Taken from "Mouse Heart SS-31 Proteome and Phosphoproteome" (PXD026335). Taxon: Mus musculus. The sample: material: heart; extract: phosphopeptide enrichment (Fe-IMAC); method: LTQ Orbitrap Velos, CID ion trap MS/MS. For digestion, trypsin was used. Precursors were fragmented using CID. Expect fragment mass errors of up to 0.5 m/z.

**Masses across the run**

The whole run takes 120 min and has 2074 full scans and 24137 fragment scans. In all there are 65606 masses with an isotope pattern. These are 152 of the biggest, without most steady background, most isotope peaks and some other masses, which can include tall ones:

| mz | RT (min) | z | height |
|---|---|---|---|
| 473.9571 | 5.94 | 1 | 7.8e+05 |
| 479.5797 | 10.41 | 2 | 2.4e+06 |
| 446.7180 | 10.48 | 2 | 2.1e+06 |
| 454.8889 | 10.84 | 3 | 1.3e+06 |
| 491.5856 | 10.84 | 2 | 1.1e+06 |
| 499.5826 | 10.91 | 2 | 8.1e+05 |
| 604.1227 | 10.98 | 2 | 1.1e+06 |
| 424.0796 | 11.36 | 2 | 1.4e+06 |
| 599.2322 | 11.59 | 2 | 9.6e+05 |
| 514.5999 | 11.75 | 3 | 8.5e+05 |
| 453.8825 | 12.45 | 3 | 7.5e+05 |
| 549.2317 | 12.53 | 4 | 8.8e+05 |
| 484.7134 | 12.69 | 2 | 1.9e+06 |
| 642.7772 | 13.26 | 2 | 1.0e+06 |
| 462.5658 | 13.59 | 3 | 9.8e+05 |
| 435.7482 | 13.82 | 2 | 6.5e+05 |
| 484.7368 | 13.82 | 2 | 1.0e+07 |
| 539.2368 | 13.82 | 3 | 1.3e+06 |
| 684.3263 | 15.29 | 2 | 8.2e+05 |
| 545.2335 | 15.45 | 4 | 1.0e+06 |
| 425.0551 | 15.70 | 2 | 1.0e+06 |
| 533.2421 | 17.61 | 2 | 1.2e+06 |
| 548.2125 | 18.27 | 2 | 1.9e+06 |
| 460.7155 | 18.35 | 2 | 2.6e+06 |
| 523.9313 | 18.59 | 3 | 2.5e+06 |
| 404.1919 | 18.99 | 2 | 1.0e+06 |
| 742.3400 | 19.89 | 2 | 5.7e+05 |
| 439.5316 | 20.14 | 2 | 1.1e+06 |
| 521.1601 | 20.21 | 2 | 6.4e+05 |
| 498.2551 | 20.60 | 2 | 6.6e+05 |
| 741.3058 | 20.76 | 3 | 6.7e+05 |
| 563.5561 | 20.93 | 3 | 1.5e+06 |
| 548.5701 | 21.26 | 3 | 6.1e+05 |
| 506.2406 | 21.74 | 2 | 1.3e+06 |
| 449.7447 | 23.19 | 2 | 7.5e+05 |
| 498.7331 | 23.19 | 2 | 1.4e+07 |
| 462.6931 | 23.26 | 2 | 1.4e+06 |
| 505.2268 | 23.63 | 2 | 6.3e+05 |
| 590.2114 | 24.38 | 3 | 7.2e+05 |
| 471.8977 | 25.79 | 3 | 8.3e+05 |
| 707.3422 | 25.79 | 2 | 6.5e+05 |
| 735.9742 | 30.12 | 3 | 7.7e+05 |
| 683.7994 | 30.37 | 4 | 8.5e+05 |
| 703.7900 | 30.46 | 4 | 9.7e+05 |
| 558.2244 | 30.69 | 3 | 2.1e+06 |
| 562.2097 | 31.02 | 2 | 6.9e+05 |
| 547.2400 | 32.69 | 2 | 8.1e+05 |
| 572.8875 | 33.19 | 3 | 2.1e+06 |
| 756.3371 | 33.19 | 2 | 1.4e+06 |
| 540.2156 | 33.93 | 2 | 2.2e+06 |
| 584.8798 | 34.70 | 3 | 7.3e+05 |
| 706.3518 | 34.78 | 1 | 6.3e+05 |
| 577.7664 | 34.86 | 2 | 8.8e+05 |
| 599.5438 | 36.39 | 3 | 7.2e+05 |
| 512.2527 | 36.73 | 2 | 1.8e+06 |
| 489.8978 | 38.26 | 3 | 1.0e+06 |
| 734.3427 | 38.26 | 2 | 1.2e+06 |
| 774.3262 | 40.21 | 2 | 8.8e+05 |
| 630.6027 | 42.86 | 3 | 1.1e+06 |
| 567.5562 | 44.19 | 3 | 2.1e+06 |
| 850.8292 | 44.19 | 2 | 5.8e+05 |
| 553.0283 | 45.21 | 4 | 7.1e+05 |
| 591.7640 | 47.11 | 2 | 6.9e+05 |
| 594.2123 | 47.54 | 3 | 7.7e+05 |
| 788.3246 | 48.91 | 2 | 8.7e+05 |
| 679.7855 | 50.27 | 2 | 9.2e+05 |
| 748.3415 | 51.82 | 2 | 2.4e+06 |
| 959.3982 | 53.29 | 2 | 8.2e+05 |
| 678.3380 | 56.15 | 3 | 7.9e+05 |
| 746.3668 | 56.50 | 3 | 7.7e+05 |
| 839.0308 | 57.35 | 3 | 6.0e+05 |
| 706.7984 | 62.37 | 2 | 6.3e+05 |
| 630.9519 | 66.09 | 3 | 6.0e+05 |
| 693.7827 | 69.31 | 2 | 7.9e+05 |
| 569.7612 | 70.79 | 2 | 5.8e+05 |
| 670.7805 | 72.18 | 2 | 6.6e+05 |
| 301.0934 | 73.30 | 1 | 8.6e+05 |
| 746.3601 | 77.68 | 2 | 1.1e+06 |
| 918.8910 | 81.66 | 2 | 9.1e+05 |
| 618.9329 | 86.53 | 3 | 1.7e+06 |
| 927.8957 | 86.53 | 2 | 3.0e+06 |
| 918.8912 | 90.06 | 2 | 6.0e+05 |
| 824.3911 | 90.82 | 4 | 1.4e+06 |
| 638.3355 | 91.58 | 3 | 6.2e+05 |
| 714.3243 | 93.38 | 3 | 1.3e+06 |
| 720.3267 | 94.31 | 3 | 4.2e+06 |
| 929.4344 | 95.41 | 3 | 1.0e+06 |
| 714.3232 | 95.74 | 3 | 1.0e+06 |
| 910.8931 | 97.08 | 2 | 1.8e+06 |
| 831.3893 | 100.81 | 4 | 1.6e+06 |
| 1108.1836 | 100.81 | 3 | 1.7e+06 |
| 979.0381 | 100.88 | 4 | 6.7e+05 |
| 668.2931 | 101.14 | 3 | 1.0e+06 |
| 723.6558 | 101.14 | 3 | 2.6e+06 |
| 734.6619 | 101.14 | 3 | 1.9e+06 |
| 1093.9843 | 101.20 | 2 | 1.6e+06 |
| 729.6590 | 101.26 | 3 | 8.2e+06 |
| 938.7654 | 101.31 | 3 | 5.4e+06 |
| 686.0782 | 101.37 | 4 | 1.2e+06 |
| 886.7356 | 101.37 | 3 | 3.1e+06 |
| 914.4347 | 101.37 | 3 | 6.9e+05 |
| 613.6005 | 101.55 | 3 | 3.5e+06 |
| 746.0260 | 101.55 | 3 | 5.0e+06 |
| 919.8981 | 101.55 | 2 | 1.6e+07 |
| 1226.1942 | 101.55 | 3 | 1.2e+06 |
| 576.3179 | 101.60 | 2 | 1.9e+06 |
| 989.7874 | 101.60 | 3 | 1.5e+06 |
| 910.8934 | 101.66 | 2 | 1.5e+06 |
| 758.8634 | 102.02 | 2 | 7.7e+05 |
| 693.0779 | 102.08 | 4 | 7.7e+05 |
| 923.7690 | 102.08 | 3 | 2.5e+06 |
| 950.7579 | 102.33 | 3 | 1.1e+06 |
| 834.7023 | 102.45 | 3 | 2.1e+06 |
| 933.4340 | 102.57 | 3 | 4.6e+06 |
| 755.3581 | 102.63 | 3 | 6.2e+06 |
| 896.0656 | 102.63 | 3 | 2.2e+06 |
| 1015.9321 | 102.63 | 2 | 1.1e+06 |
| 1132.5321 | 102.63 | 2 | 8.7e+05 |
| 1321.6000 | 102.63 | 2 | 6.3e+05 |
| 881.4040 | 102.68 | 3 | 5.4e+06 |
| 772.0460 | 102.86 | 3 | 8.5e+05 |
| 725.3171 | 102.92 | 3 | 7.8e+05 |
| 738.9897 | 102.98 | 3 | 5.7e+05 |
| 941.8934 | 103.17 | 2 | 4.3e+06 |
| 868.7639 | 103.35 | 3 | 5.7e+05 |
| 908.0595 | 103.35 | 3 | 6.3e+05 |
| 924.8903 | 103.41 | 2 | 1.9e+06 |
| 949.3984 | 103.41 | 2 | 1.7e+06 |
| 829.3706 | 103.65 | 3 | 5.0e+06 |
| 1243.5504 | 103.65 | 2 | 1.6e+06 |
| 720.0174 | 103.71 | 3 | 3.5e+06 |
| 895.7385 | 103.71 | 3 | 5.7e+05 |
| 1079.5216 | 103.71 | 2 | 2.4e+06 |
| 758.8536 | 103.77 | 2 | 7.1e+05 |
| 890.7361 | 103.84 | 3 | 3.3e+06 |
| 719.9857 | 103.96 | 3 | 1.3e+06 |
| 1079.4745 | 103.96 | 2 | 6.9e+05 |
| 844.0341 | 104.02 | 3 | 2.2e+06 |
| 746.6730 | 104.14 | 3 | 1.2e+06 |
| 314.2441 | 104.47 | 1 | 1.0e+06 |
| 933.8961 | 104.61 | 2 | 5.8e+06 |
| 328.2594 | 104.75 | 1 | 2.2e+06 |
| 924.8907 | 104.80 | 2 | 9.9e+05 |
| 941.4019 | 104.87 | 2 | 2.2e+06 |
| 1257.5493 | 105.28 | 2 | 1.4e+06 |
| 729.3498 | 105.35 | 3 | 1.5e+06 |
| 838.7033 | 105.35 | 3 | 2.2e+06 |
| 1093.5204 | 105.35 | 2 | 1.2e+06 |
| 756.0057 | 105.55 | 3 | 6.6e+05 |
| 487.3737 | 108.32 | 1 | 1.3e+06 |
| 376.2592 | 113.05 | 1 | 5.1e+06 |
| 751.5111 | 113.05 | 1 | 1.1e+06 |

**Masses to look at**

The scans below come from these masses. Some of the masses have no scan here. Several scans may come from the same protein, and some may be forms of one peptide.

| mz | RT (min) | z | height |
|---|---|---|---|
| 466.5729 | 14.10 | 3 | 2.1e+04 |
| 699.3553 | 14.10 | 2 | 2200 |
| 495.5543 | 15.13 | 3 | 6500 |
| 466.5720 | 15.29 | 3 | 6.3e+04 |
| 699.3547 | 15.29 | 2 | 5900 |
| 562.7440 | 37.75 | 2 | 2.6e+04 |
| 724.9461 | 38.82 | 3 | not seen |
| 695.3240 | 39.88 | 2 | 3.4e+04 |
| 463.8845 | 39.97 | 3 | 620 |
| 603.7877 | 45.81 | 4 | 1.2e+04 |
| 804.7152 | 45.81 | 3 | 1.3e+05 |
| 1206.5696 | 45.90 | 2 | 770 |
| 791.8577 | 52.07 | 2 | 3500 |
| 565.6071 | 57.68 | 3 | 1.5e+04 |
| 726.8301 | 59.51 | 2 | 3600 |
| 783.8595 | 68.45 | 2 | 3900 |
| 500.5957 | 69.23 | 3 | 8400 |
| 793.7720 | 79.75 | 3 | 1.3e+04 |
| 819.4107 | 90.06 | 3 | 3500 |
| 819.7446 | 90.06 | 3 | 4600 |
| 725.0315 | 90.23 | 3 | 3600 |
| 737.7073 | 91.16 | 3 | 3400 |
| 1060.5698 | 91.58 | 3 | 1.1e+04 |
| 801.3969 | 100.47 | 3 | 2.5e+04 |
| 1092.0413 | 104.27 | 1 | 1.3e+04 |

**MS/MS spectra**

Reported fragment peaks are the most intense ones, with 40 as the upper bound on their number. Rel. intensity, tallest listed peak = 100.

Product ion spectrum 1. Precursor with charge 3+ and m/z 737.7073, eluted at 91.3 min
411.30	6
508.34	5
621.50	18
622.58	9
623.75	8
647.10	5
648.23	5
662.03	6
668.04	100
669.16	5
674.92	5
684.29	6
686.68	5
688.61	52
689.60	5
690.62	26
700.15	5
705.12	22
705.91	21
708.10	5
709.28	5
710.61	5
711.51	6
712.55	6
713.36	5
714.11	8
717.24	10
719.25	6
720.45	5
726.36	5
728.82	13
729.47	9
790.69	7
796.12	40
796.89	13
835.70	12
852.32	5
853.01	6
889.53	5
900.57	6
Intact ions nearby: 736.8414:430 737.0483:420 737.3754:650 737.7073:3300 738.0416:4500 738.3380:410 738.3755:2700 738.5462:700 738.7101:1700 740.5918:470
Match: (-17.03)-QVPAEILPSPQKT(+79.97)PEVTASR
Match probability: 50%
Alternative assignments: (-17.03)-QVPAEILPS(+79.97)PQKTPEVTASR (20%); (-17.03)-QVPAEILPSPQKTPEVTAS(+79.97)R (15%); (-17.03)-QVPAEILPSPQKTPEVT(+79.97)ASR (10%)
These differ only in where the modification sits.
From: Nascent polypeptide-associated complex subunit alpha, muscle-specific form (Naca, P70670)
Identified fragments under the best match: 668.04 is y18(3+), 796.12 is y14(2+), 690.62 is y13-98(2+) or y12(2+), 705.12 is precursor-98(3+), 621.50 is b6, 717.24 is b7-17, 622.58 is b6 M+1, 900.57 is b9-18, 726.36 is b14-98(2+), 889.53 is b16(2+)

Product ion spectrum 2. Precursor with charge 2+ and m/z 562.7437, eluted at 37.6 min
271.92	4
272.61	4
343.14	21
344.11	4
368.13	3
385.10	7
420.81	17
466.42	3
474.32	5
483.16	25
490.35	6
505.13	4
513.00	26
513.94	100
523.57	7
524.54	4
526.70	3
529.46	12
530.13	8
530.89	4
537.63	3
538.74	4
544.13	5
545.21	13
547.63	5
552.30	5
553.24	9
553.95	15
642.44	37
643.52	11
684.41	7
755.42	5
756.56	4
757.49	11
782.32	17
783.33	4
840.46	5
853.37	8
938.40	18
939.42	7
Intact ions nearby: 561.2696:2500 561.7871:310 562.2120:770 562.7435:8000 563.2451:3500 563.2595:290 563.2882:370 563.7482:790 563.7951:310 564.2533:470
Match: SVT(+79.97)DPAMAPR
Match probability: 95%
From: Nascent polypeptide-associated complex subunit alpha, muscle-specific form (Naca, P70670)
Identified fragments: 513.94 is precursor-98(2+), 642.44 is y6, 483.16 is b4, 343.14 is y3, 938.40 is y8, 420.81 is y8-98(2+), 782.32 is b7, 553.95 is precursor-18(2+), 545.21 is y5, 643.52 is y6 M+1, 757.49 is y7, 553.24 is b6-98, 853.37 is b8, 684.41 is b7-98, 385.10 is b4-98, 755.42 is b8-98, 840.46 is y8-98, 552.30 is a5, 474.32 is y4, 783.33 is b7 M+1, 368.13 is b3

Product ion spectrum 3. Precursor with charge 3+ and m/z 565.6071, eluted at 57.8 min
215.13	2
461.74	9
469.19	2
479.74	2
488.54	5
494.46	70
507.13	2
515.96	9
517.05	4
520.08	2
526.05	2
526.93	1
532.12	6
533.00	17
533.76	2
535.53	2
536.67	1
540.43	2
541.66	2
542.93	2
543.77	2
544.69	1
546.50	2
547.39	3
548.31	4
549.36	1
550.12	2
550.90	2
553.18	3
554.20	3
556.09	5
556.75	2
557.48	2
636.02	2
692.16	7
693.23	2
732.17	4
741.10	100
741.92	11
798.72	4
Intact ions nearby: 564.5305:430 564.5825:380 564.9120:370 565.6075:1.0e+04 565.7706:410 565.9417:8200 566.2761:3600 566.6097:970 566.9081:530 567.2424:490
Match: VDPIMSDVTPTS(+79.97)PKK
Match probability: 80%
Alternative assignments: VDPIMSDVT(+79.97)PTSPKK (10%); VDPIMSDVTPT(+79.97)SPKK (5%)
These differ only in where the modification sits.
From: Nascent polypeptide-associated complex subunit alpha, muscle-specific form (Naca, P70670)
Identified fragments under the best match: 741.10 is y13(2+), 494.46 is y13(3+), 461.74 is y13-98(3+), 469.19 is y8(2+), 636.02 is y11(2+), 215.13 is b2

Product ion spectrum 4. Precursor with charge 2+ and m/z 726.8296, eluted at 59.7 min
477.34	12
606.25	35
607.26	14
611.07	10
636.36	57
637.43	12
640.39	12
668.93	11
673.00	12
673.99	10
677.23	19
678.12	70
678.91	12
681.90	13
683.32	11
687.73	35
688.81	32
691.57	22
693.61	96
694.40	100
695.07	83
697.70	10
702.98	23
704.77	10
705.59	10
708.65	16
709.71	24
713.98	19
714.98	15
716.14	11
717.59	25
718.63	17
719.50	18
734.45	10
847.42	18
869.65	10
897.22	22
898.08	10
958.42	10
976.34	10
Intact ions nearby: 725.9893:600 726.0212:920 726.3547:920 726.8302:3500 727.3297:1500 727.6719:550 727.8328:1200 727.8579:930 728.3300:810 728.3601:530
Match: (-17.03)-QHEVEIPS(+79.97)PTPR
Match probability: 55%
Alternative assignments: (-17.03)-QHEVEIPSPT(+79.97)PR (35%)
These differ only in where the modification sits.
From: 3',5'-cyclic-AMP phosphodiesterase 4A (Pde4a, O89084)
Identified fragments under the best match: 678.12 is precursor-98(2+), 636.36 is y6-98, 606.25 is b5, 847.42 is y7, 719.50 is b6, 607.26 is b5 M+1, 477.34 is b4, 976.34 is y8, 958.42 is y8-18, 734.45 is y6

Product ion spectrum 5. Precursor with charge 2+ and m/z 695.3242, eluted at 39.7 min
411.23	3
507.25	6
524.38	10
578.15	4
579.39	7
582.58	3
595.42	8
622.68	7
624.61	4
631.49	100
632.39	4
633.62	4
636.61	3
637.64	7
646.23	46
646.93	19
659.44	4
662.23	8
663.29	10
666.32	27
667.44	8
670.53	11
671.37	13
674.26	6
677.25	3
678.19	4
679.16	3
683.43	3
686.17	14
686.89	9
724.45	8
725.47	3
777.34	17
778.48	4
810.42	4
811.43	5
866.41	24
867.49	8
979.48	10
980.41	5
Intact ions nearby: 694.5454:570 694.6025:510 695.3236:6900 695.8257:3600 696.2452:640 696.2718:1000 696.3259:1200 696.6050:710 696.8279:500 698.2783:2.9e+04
Match: GAPNALAESPAS(+79.97)PK
Match probability: 95%
From: Nascent polypeptide-associated complex subunit alpha, muscle-specific form (Naca, P70670)
Identified fragments: 631.49 is y12(2+), 646.23 is precursor-98(2+), 666.32 is y6, 866.41 is y8, 777.34 is y7-18, 686.17 is precursor-18(2+), 524.38 is b6, 979.48 is y9 or b11, 724.45 is b8, 667.44 is y6 M+1, 595.42 is b7, 867.49 is y8 M+1, 579.39 is y5, 507.25 is b6-17, 811.43 is b9, 778.48 is y7-18 M+1, 725.47 is b8 M+1

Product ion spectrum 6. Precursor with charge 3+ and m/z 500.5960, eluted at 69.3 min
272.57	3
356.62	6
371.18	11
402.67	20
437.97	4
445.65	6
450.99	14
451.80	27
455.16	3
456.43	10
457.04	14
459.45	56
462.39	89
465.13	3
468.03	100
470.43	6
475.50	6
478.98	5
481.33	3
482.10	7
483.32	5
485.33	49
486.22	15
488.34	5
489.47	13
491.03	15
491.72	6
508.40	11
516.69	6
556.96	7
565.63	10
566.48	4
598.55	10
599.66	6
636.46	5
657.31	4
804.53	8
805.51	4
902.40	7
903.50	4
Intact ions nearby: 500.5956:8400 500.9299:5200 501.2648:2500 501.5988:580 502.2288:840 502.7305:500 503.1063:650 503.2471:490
Match: LVHTGS(+79.97)LNINVPR
Match probability: 75%
Alternative assignments: LVHT(+79.97)GSLNINVPR (20%)
These differ only in where the modification sits.
From: 3',5'-cyclic-AMP phosphodiesterase 4A (Pde4a, O89084)
Identified fragments under the best match: 468.03 is precursor-98(3+), 459.45 is b9-98(2+), 485.33 is y4, 451.80 is b8(2+), 402.67 is b8-98(2+), 486.22 is y4 M+1, 371.18 is y3, 508.40 is b5 or b9(2+), 598.55 is y5, 565.63 is b10(2+), 804.53 is b8-98, 902.40 is b8, 805.51 is b8-98 M+1, 657.31 is b6-18, 903.50 is b8 M+1

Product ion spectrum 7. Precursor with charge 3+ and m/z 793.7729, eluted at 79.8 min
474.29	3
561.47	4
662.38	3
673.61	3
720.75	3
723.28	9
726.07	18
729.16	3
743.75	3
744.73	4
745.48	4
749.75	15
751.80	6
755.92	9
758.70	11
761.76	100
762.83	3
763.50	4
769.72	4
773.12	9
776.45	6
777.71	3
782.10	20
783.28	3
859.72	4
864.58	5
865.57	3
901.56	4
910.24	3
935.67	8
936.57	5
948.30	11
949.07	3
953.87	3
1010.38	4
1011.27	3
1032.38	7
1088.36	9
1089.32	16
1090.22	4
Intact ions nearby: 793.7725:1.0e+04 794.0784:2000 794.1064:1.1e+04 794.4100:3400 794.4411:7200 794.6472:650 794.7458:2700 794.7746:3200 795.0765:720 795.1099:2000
Match: TTGGPAPVVRPAIAGVATTTSLRAD
Match probability: 99%
From: Nascent polypeptide-associated complex subunit alpha, muscle-specific form (Naca, P70670)
Identified fragments: 726.07 is b23(3+), 1089.32 is y23(2+), 749.75 is b17-18(2+) or b24(3+), 948.30 is y19(2+), 758.70 is b17(2+), 1088.36 is b23(2+), 723.28 is b16(2+), 935.67 is y9, 1032.38 is y21(2+), 864.58 is y8, 1010.38 is b22(2+), 763.50 is y7, 561.47 is y5, 859.72 is b19(2+), 673.61 is b15(2+), 474.29 is y4, 662.38 is y6, 910.24 is b20(2+), 865.57 is y8 M+1, 953.87 is b21(2+)

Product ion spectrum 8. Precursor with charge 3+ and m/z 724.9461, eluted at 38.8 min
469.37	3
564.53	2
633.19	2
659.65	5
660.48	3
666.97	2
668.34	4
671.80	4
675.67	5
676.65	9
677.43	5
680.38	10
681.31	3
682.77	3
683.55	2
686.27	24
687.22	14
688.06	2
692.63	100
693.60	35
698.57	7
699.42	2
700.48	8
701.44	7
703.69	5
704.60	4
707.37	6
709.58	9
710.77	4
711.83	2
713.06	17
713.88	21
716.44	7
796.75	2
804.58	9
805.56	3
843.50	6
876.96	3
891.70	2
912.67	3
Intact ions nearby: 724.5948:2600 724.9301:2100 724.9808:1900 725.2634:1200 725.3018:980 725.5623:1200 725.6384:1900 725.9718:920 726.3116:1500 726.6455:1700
Match: unknown

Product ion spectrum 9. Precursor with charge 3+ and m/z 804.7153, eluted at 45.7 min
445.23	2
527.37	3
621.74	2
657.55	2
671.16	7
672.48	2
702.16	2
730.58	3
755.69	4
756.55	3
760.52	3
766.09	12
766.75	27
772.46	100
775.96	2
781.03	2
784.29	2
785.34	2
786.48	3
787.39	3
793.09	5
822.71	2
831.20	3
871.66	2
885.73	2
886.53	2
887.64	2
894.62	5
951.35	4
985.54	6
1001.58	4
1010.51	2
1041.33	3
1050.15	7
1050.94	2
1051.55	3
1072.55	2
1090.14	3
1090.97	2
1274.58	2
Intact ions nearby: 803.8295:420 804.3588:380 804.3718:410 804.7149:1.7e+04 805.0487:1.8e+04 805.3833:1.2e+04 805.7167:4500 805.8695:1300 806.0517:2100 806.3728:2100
Match: SKES(+79.97)LQEAGKSDANTDLIGGSPK
Match probability: 85%
Alternative assignments: S(+79.97)KESLQEAGKSDANTDLIGGSPK (10%)
These differ only in where the modification sits.
From: Monocarboxylate transporter 1 (Slc16a1, P53986)
Identified fragments under the best match: 772.46 is precursor-98(3+), 766.09 is y16(2+), 1050.15 is y21-98(2+), 985.54 is y20-98(2+), 894.62 is y18(2+), 1001.58 is y10, 786.48 is y8, 730.58 is y15(2+), 527.37 is b5-98, 822.71 is b16-98(2+), 887.64 is y9, 702.16 is y14(2+), 1274.58 is y13, 871.66 is b16(2+), 1072.55 is y11, 445.23 is y5, 784.29 is b7-98, 621.74 is b12-98(2+), 1010.51 is b9, 657.55 is b13-98(2+)

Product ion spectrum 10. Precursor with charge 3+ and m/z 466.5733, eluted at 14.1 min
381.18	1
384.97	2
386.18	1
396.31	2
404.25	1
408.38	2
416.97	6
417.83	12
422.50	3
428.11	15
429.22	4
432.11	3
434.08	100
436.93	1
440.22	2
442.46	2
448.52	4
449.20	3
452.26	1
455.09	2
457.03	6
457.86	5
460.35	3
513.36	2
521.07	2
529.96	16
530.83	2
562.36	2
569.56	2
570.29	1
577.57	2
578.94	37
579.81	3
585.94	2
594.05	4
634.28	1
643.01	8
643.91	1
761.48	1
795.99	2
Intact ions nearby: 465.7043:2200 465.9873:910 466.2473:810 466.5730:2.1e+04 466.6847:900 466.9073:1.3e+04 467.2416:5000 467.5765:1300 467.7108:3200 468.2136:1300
Match: LKSKES(+79.97)LQEAGK
Match probability: 90%
Alternative assignments: LKS(+79.97)KESLQEAGK (10%)
These differ only in where the modification sits.
From: Monocarboxylate transporter 1 (Slc16a1, P53986)
Identified fragments under the best match: 434.08 is precursor-98(3+), 578.94 is y10(2+), 529.96 is y10-98(2+), 417.83 is b11(3+), 643.01 is y11(2+), 594.05 is y11-98(2+), 422.50 is y8-98(2+), 577.57 is b11-98(2+)

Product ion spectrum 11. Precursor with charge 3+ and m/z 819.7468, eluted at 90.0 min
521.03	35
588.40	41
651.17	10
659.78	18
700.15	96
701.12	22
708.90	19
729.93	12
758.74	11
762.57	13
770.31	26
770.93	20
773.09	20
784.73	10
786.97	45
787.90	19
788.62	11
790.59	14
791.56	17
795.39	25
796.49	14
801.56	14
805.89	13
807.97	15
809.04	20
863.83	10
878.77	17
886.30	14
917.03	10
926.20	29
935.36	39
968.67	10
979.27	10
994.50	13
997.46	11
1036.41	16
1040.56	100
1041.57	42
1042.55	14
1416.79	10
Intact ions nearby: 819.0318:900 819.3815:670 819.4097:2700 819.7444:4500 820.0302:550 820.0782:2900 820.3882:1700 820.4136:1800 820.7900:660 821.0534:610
Match: KTPATPS(+79.97)PEGVTAVPLEIPPC(+57.02)SK as its M+1 isotope
Match probability: 50%
Alternative assignments: KTPAT(+79.97)PSPEGVTAVPLEIPPC(+57.02)SK as its M+1 isotope (15%); KT(+79.97)PATPSPEGVTAVPLEIPPC(+57.02)SK as its M+1 isotope (10%); KTPATPSPEGVT(+79.97)AVPLEIPPC(+57.02)SK as its M+1 isotope (10%); anything else (15%)
These differ only in where the modification sits.
From: Nascent polypeptide-associated complex subunit alpha, muscle-specific form (Naca, P70670)
Identified fragments under the best match: 1040.56 is y9, 786.97 is precursor-98(3+), 1041.57 is y9 M+1, 588.40 is y5, 935.36 is b18(2+), 521.03 is y9(2+), 926.20 is b18-18(2+), 659.78 is b14-98(2+) or b13(2+), 878.77 is b17(2+), 886.30 is b18-98(2+), 762.57 is b8-98, 1416.79 is b14

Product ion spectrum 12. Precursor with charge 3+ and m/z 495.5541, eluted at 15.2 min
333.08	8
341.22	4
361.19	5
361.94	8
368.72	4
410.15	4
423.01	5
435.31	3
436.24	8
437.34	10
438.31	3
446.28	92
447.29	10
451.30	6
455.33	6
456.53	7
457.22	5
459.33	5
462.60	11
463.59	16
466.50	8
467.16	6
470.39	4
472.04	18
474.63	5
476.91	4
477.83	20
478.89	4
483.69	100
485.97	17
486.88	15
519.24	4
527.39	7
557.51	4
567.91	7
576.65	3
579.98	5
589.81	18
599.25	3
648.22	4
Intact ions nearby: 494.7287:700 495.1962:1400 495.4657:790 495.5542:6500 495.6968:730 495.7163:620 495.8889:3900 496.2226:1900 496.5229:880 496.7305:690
Match: RNSNPS(+79.97)TESVSAR
Match probability: 55%
Alternative assignments: RNSNPST(+79.97)ESVSAR (25%); RNS(+79.97)NPSTESVSAR (5%); RNSNPSTES(+79.97)VSAR (5%)
These differ only in where the modification sits.
From: Uncharacterized protein C4orf54 homolog (E0CYV9)
Identified fragments under the best match: 483.69 is b8(2+), 472.04 is b4, 519.24 is y5

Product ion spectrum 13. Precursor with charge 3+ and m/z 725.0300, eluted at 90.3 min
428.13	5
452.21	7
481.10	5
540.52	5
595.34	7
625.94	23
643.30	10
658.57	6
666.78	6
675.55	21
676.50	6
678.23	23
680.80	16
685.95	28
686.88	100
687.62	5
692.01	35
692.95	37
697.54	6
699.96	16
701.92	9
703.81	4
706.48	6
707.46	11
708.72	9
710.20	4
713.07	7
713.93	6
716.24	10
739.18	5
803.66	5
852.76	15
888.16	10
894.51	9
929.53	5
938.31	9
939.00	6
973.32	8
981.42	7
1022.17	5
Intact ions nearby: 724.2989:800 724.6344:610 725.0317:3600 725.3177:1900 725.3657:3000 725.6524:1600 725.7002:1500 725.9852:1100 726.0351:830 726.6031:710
Match: EAPATPSVGVIAVSGEIS(+79.97)PSPK
Match probability: 80%
Alternative assignments: EAPATPSVGVIAVSGEISPS(+79.97)PK (15%)
These differ only in where the modification sits.
From: Nascent polypeptide-associated complex subunit alpha, muscle-specific form (Naca, P70670)
Identified fragments under the best match: 692.01 is precursor-98(3+), 852.76 is y17(2+), 701.92 is y14-18(2+), 938.31 is y20-98(2+) or y19(2+), 894.51 is y8, 595.34 is y5, 981.42 is y9, 452.21 is b5-18, 803.66 is y17-98(2+)

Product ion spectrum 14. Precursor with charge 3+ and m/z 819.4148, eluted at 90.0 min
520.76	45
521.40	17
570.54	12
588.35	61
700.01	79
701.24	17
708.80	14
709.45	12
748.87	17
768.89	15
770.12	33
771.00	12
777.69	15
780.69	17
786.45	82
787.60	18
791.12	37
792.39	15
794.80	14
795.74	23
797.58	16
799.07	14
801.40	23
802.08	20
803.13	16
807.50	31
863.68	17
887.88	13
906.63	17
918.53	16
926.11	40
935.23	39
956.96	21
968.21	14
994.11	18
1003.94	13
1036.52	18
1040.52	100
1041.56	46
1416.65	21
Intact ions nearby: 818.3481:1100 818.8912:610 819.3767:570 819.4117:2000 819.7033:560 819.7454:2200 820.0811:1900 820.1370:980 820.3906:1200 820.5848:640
Match: KTPATPS(+79.97)PEGVTAVPLEIPPC(+57.02)SK
Match probability: 30%
Alternative assignments: KTPAT(+79.97)PSPEGVTAVPLEIPPC(+57.02)SK (15%); KT(+79.97)PATPSPEGVTAVPLEIPPC(+57.02)SK (10%); anything else (45%)
These differ only in where the modification sits.
From: Nascent polypeptide-associated complex subunit alpha, muscle-specific form (Naca, P70670), if the peptide is right
Identified fragments under the best match: 1040.52 is y9, 786.45 is precursor-98(3+), 700.01 is b14-18(2+), 588.35 is y5, 1041.56 is y9 M+1, 520.76 is y9(2+), 926.11 is b18-18(2+), 935.23 is b18(2+), 1416.65 is b14, 799.07 is y15(2+), 708.80 is b14(2+) or b15-98(2+), 570.54 is y10(2+)

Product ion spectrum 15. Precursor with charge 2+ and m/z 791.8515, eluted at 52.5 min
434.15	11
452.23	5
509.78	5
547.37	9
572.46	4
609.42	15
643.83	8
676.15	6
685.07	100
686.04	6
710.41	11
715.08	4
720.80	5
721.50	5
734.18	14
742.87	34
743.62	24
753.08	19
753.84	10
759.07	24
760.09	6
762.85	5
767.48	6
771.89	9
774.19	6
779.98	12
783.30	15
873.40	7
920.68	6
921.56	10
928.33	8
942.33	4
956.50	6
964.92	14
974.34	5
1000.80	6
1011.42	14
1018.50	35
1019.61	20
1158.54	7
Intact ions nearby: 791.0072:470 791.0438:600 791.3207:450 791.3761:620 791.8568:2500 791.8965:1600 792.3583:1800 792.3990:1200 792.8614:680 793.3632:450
Match: VDPIM(+15.99)SDVTPTS(+79.97)PK
Match probability: 80%
Alternative assignments: VDPIM(+15.99)SDVTPT(+79.97)SPK (10%)
These differ only in where the modification sits.
From: Nascent polypeptide-associated complex subunit alpha, muscle-specific form (Naca, P70670)
Identified fragments under the best match: 685.07 is y12(2+), 742.87 is precursor-98(2+), 609.42 is y5, 1011.42 is y9, 710.41 is y6, 873.40 is b8, 1158.54 is y10, 774.19 is b7, 956.50 is b9-18, 974.34 is b9, 572.46 is b5

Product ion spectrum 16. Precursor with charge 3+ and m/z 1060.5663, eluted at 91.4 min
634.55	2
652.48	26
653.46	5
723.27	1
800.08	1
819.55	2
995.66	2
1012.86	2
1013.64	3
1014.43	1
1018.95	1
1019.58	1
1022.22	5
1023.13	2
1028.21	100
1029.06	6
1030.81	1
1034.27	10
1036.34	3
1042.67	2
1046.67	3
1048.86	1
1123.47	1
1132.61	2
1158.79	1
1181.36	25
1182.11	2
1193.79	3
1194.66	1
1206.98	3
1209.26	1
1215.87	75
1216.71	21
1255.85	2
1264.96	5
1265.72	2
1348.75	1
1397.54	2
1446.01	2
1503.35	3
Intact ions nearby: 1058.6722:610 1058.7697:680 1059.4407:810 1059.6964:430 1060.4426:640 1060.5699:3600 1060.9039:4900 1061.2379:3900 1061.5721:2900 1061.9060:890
Match: TTGGPAPVVRPAIAGVATTTSLRADS(+79.97)PPAVIR
Match probability: 50%
Alternative assignments: anything else (50%)
From: Nascent polypeptide-associated complex subunit alpha, muscle-specific form (Naca, P70670), if the peptide is right
Identified fragments: 1028.21 is precursor-98(3+), 1215.87 is b26-98(2+), 652.48 is y6, 1181.36 is b25(2+), 653.46 is y6 M+1, 1503.35 is b31(2+)

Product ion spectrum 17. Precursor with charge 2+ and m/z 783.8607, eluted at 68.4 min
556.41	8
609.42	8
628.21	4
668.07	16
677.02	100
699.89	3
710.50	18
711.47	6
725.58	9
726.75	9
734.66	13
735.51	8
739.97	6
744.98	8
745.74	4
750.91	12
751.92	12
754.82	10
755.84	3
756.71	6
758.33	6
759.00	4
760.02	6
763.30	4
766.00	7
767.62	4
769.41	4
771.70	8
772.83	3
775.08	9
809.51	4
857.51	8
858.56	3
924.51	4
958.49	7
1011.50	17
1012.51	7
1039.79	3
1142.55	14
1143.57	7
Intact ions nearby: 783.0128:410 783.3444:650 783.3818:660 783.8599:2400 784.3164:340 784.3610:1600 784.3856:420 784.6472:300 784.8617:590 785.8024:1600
Match: VDPIMSDVTPTS(+79.97)PK
Match probability: 85%
Alternative assignments: VDPIMSDVTPT(+79.97)SPK (10%)
These differ only in where the modification sits.
From: Nascent polypeptide-associated complex subunit alpha, muscle-specific form (Naca, P70670)
Identified fragments under the best match: 677.02 is y12(2+), 710.50 is y6, 1011.50 is y9, 668.07 is y12-18(2+), 1142.55 is y10, 734.66 is y13(2+), 725.58 is y13-18(2+), 775.08 is precursor-18(2+), 556.41 is b5, 609.42 is y5, 857.51 is b8, 1012.51 is y9 M+1, 958.49 is b9, 1143.57 is y10 M+1, 758.33 is b7, 924.51 is y8, 809.51 is y7, 858.56 is b8 M+1

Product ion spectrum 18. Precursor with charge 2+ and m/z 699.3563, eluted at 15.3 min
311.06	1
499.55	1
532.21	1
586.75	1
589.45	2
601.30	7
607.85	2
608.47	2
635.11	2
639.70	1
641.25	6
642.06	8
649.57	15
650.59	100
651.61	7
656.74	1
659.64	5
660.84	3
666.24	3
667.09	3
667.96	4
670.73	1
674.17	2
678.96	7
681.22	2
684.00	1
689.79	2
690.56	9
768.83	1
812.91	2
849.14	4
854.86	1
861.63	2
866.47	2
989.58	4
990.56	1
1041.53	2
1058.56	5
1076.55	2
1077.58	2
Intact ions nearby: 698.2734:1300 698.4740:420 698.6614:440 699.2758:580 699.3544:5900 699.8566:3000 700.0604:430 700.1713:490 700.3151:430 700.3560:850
Match: LKS(+79.97)KESLQEAGK
Match probability: 90%
From: Monocarboxylate transporter 1 (Slc16a1, P53986)
Identified fragments: 650.59 is precursor-98(2+), 649.57 is b5-17, 690.56 is precursor-18(2+), 1058.56 is y10-98, 989.58 is y9, 666.24 is b5, 990.56 is y9 M+1

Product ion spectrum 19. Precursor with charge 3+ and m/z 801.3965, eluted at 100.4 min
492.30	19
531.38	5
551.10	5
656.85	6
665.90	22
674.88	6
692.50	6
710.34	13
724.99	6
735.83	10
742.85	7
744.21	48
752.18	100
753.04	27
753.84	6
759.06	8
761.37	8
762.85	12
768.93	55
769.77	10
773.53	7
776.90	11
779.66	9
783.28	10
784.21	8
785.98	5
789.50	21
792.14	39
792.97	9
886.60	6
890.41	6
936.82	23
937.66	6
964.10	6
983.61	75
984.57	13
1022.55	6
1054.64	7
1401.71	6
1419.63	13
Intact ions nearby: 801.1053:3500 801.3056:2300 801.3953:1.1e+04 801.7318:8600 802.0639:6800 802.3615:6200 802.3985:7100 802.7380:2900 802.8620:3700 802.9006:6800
Match: ETPTTPS(+79.97)PEGVTAAPLEIPISSK
Match probability: 55%
Alternative assignments: ETPTT(+79.97)PSPEGVTAAPLEIPISSK (15%); ET(+79.97)PTTPSPEGVTAAPLEIPISSK (15%); anything else (15%)
These differ only in where the modification sits.
From: Nascent polypeptide-associated complex subunit alpha, muscle-specific form (Naca, P70670)
Identified fragments under the best match: 983.61 is y9, 768.93 is precursor-98(3+), 936.82 is b18(2+) or y18(2+), 665.90 is b13-18(2+), 492.30 is y9(2+), 984.57 is y9 M+1, 1419.63 is b14, 759.06 is b15(2+), 773.53 is y7, 1054.64 is y10, 674.88 is b13(2+), 1401.71 is b14-18, 886.60 is y8, 531.38 is y5

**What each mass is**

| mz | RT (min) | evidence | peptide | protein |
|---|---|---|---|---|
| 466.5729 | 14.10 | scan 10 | LKSKES(+79.97)LQEAGK (site uncertain) | Slc16a1 |
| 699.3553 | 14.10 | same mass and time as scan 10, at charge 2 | LKSKES(+79.97)LQEAGK (site uncertain) | Slc16a1 |
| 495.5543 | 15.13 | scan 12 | RNSNPS(+79.97)TESVSAR (site uncertain) | Uncharacterized protein C4orf54 homolog (E0CYV9) |
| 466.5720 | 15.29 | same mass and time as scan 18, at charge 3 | LKS(+79.97)KESLQEAGK | Slc16a1 |
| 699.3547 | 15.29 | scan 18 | LKS(+79.97)KESLQEAGK | Slc16a1 |
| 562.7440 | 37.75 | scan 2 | SVT(+79.97)DPAMAPR | Naca |
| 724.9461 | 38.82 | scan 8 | unlabelled | - |
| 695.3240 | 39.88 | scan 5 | GAPNALAESPAS(+79.97)PK | Naca |
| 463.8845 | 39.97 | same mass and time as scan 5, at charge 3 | GAPNALAESPAS(+79.97)PK | Naca |
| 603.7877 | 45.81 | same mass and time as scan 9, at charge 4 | SKES(+79.97)LQEAGKSDANTDLIGGSPK (site uncertain) | Slc16a1 |
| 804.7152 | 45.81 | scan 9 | SKES(+79.97)LQEAGKSDANTDLIGGSPK (site uncertain) | Slc16a1 |
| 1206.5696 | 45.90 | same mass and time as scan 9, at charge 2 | SKES(+79.97)LQEAGKSDANTDLIGGSPK (site uncertain) | Slc16a1 |
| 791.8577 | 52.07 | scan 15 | VDPIM(+15.99)SDVTPTS(+79.97)PK (site uncertain) | Naca |
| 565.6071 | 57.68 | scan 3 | VDPIMSDVTPTS(+79.97)PKK (site uncertain) | Naca |
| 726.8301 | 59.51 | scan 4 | (-17.03)-QHEVEIPS(+79.97)PTPR (site uncertain) | Pde4a |
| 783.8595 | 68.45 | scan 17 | VDPIMSDVTPTS(+79.97)PK (site uncertain) | Naca |
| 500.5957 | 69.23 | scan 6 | LVHTGS(+79.97)LNINVPR (site uncertain) | Pde4a |
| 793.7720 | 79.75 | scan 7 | TTGGPAPVVRPAIAGVATTTSLRAD | Naca |
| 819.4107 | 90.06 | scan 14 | KTPATPS(+79.97)PEGVTAVPLEIPPC(+57.02)SK (only a guess) | Naca, if the peptide is right |
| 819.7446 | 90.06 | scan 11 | KTPATPS(+79.97)PEGVTAVPLEIPPC(+57.02)SK as its M+1 isotope (site uncertain) | Naca |
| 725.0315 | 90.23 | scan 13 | EAPATPSVGVIAVSGEIS(+79.97)PSPK (site uncertain) | Naca |
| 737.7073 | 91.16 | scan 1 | (-17.03)-QVPAEILPSPQKT(+79.97)PEVTASR (site uncertain) | Naca |
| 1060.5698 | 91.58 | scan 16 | TTGGPAPVVRPAIAGVATTTSLRADS(+79.97)PPAVIR (uncertain) | Naca, if the peptide is right |
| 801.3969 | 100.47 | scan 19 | ETPTTPS(+79.97)PEGVTAAPLEIPISSK (site uncertain) | Naca |
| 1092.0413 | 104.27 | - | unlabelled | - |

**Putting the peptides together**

- Scans 1, 2, 3, 5, 7, 11, 13, 15, 17 and 19: 9 peptides of Nascent polypeptide-associated complex subunit alpha, muscle-specific form (Naca, P70670). These scans cover residues 540-564, 588-597, 782-801, 811-825, 991-1013, 1189-1210, 1274-1287 and 1394-1416 of its 2187 residues. Scans 14 and 16 may belong here too.
- Scans 4 and 6: 2 peptides of 3',5'-cyclic-AMP phosphodiesterase 4A (Pde4a, O89084). These scans cover residues 290-301 and 328-340 of its 844 residues.
- Scans 9, 10 and 18: 2 peptides of Monocarboxylate transporter 1 (Slc16a1, P53986). These scans cover residues 208-232 of its 493 residues.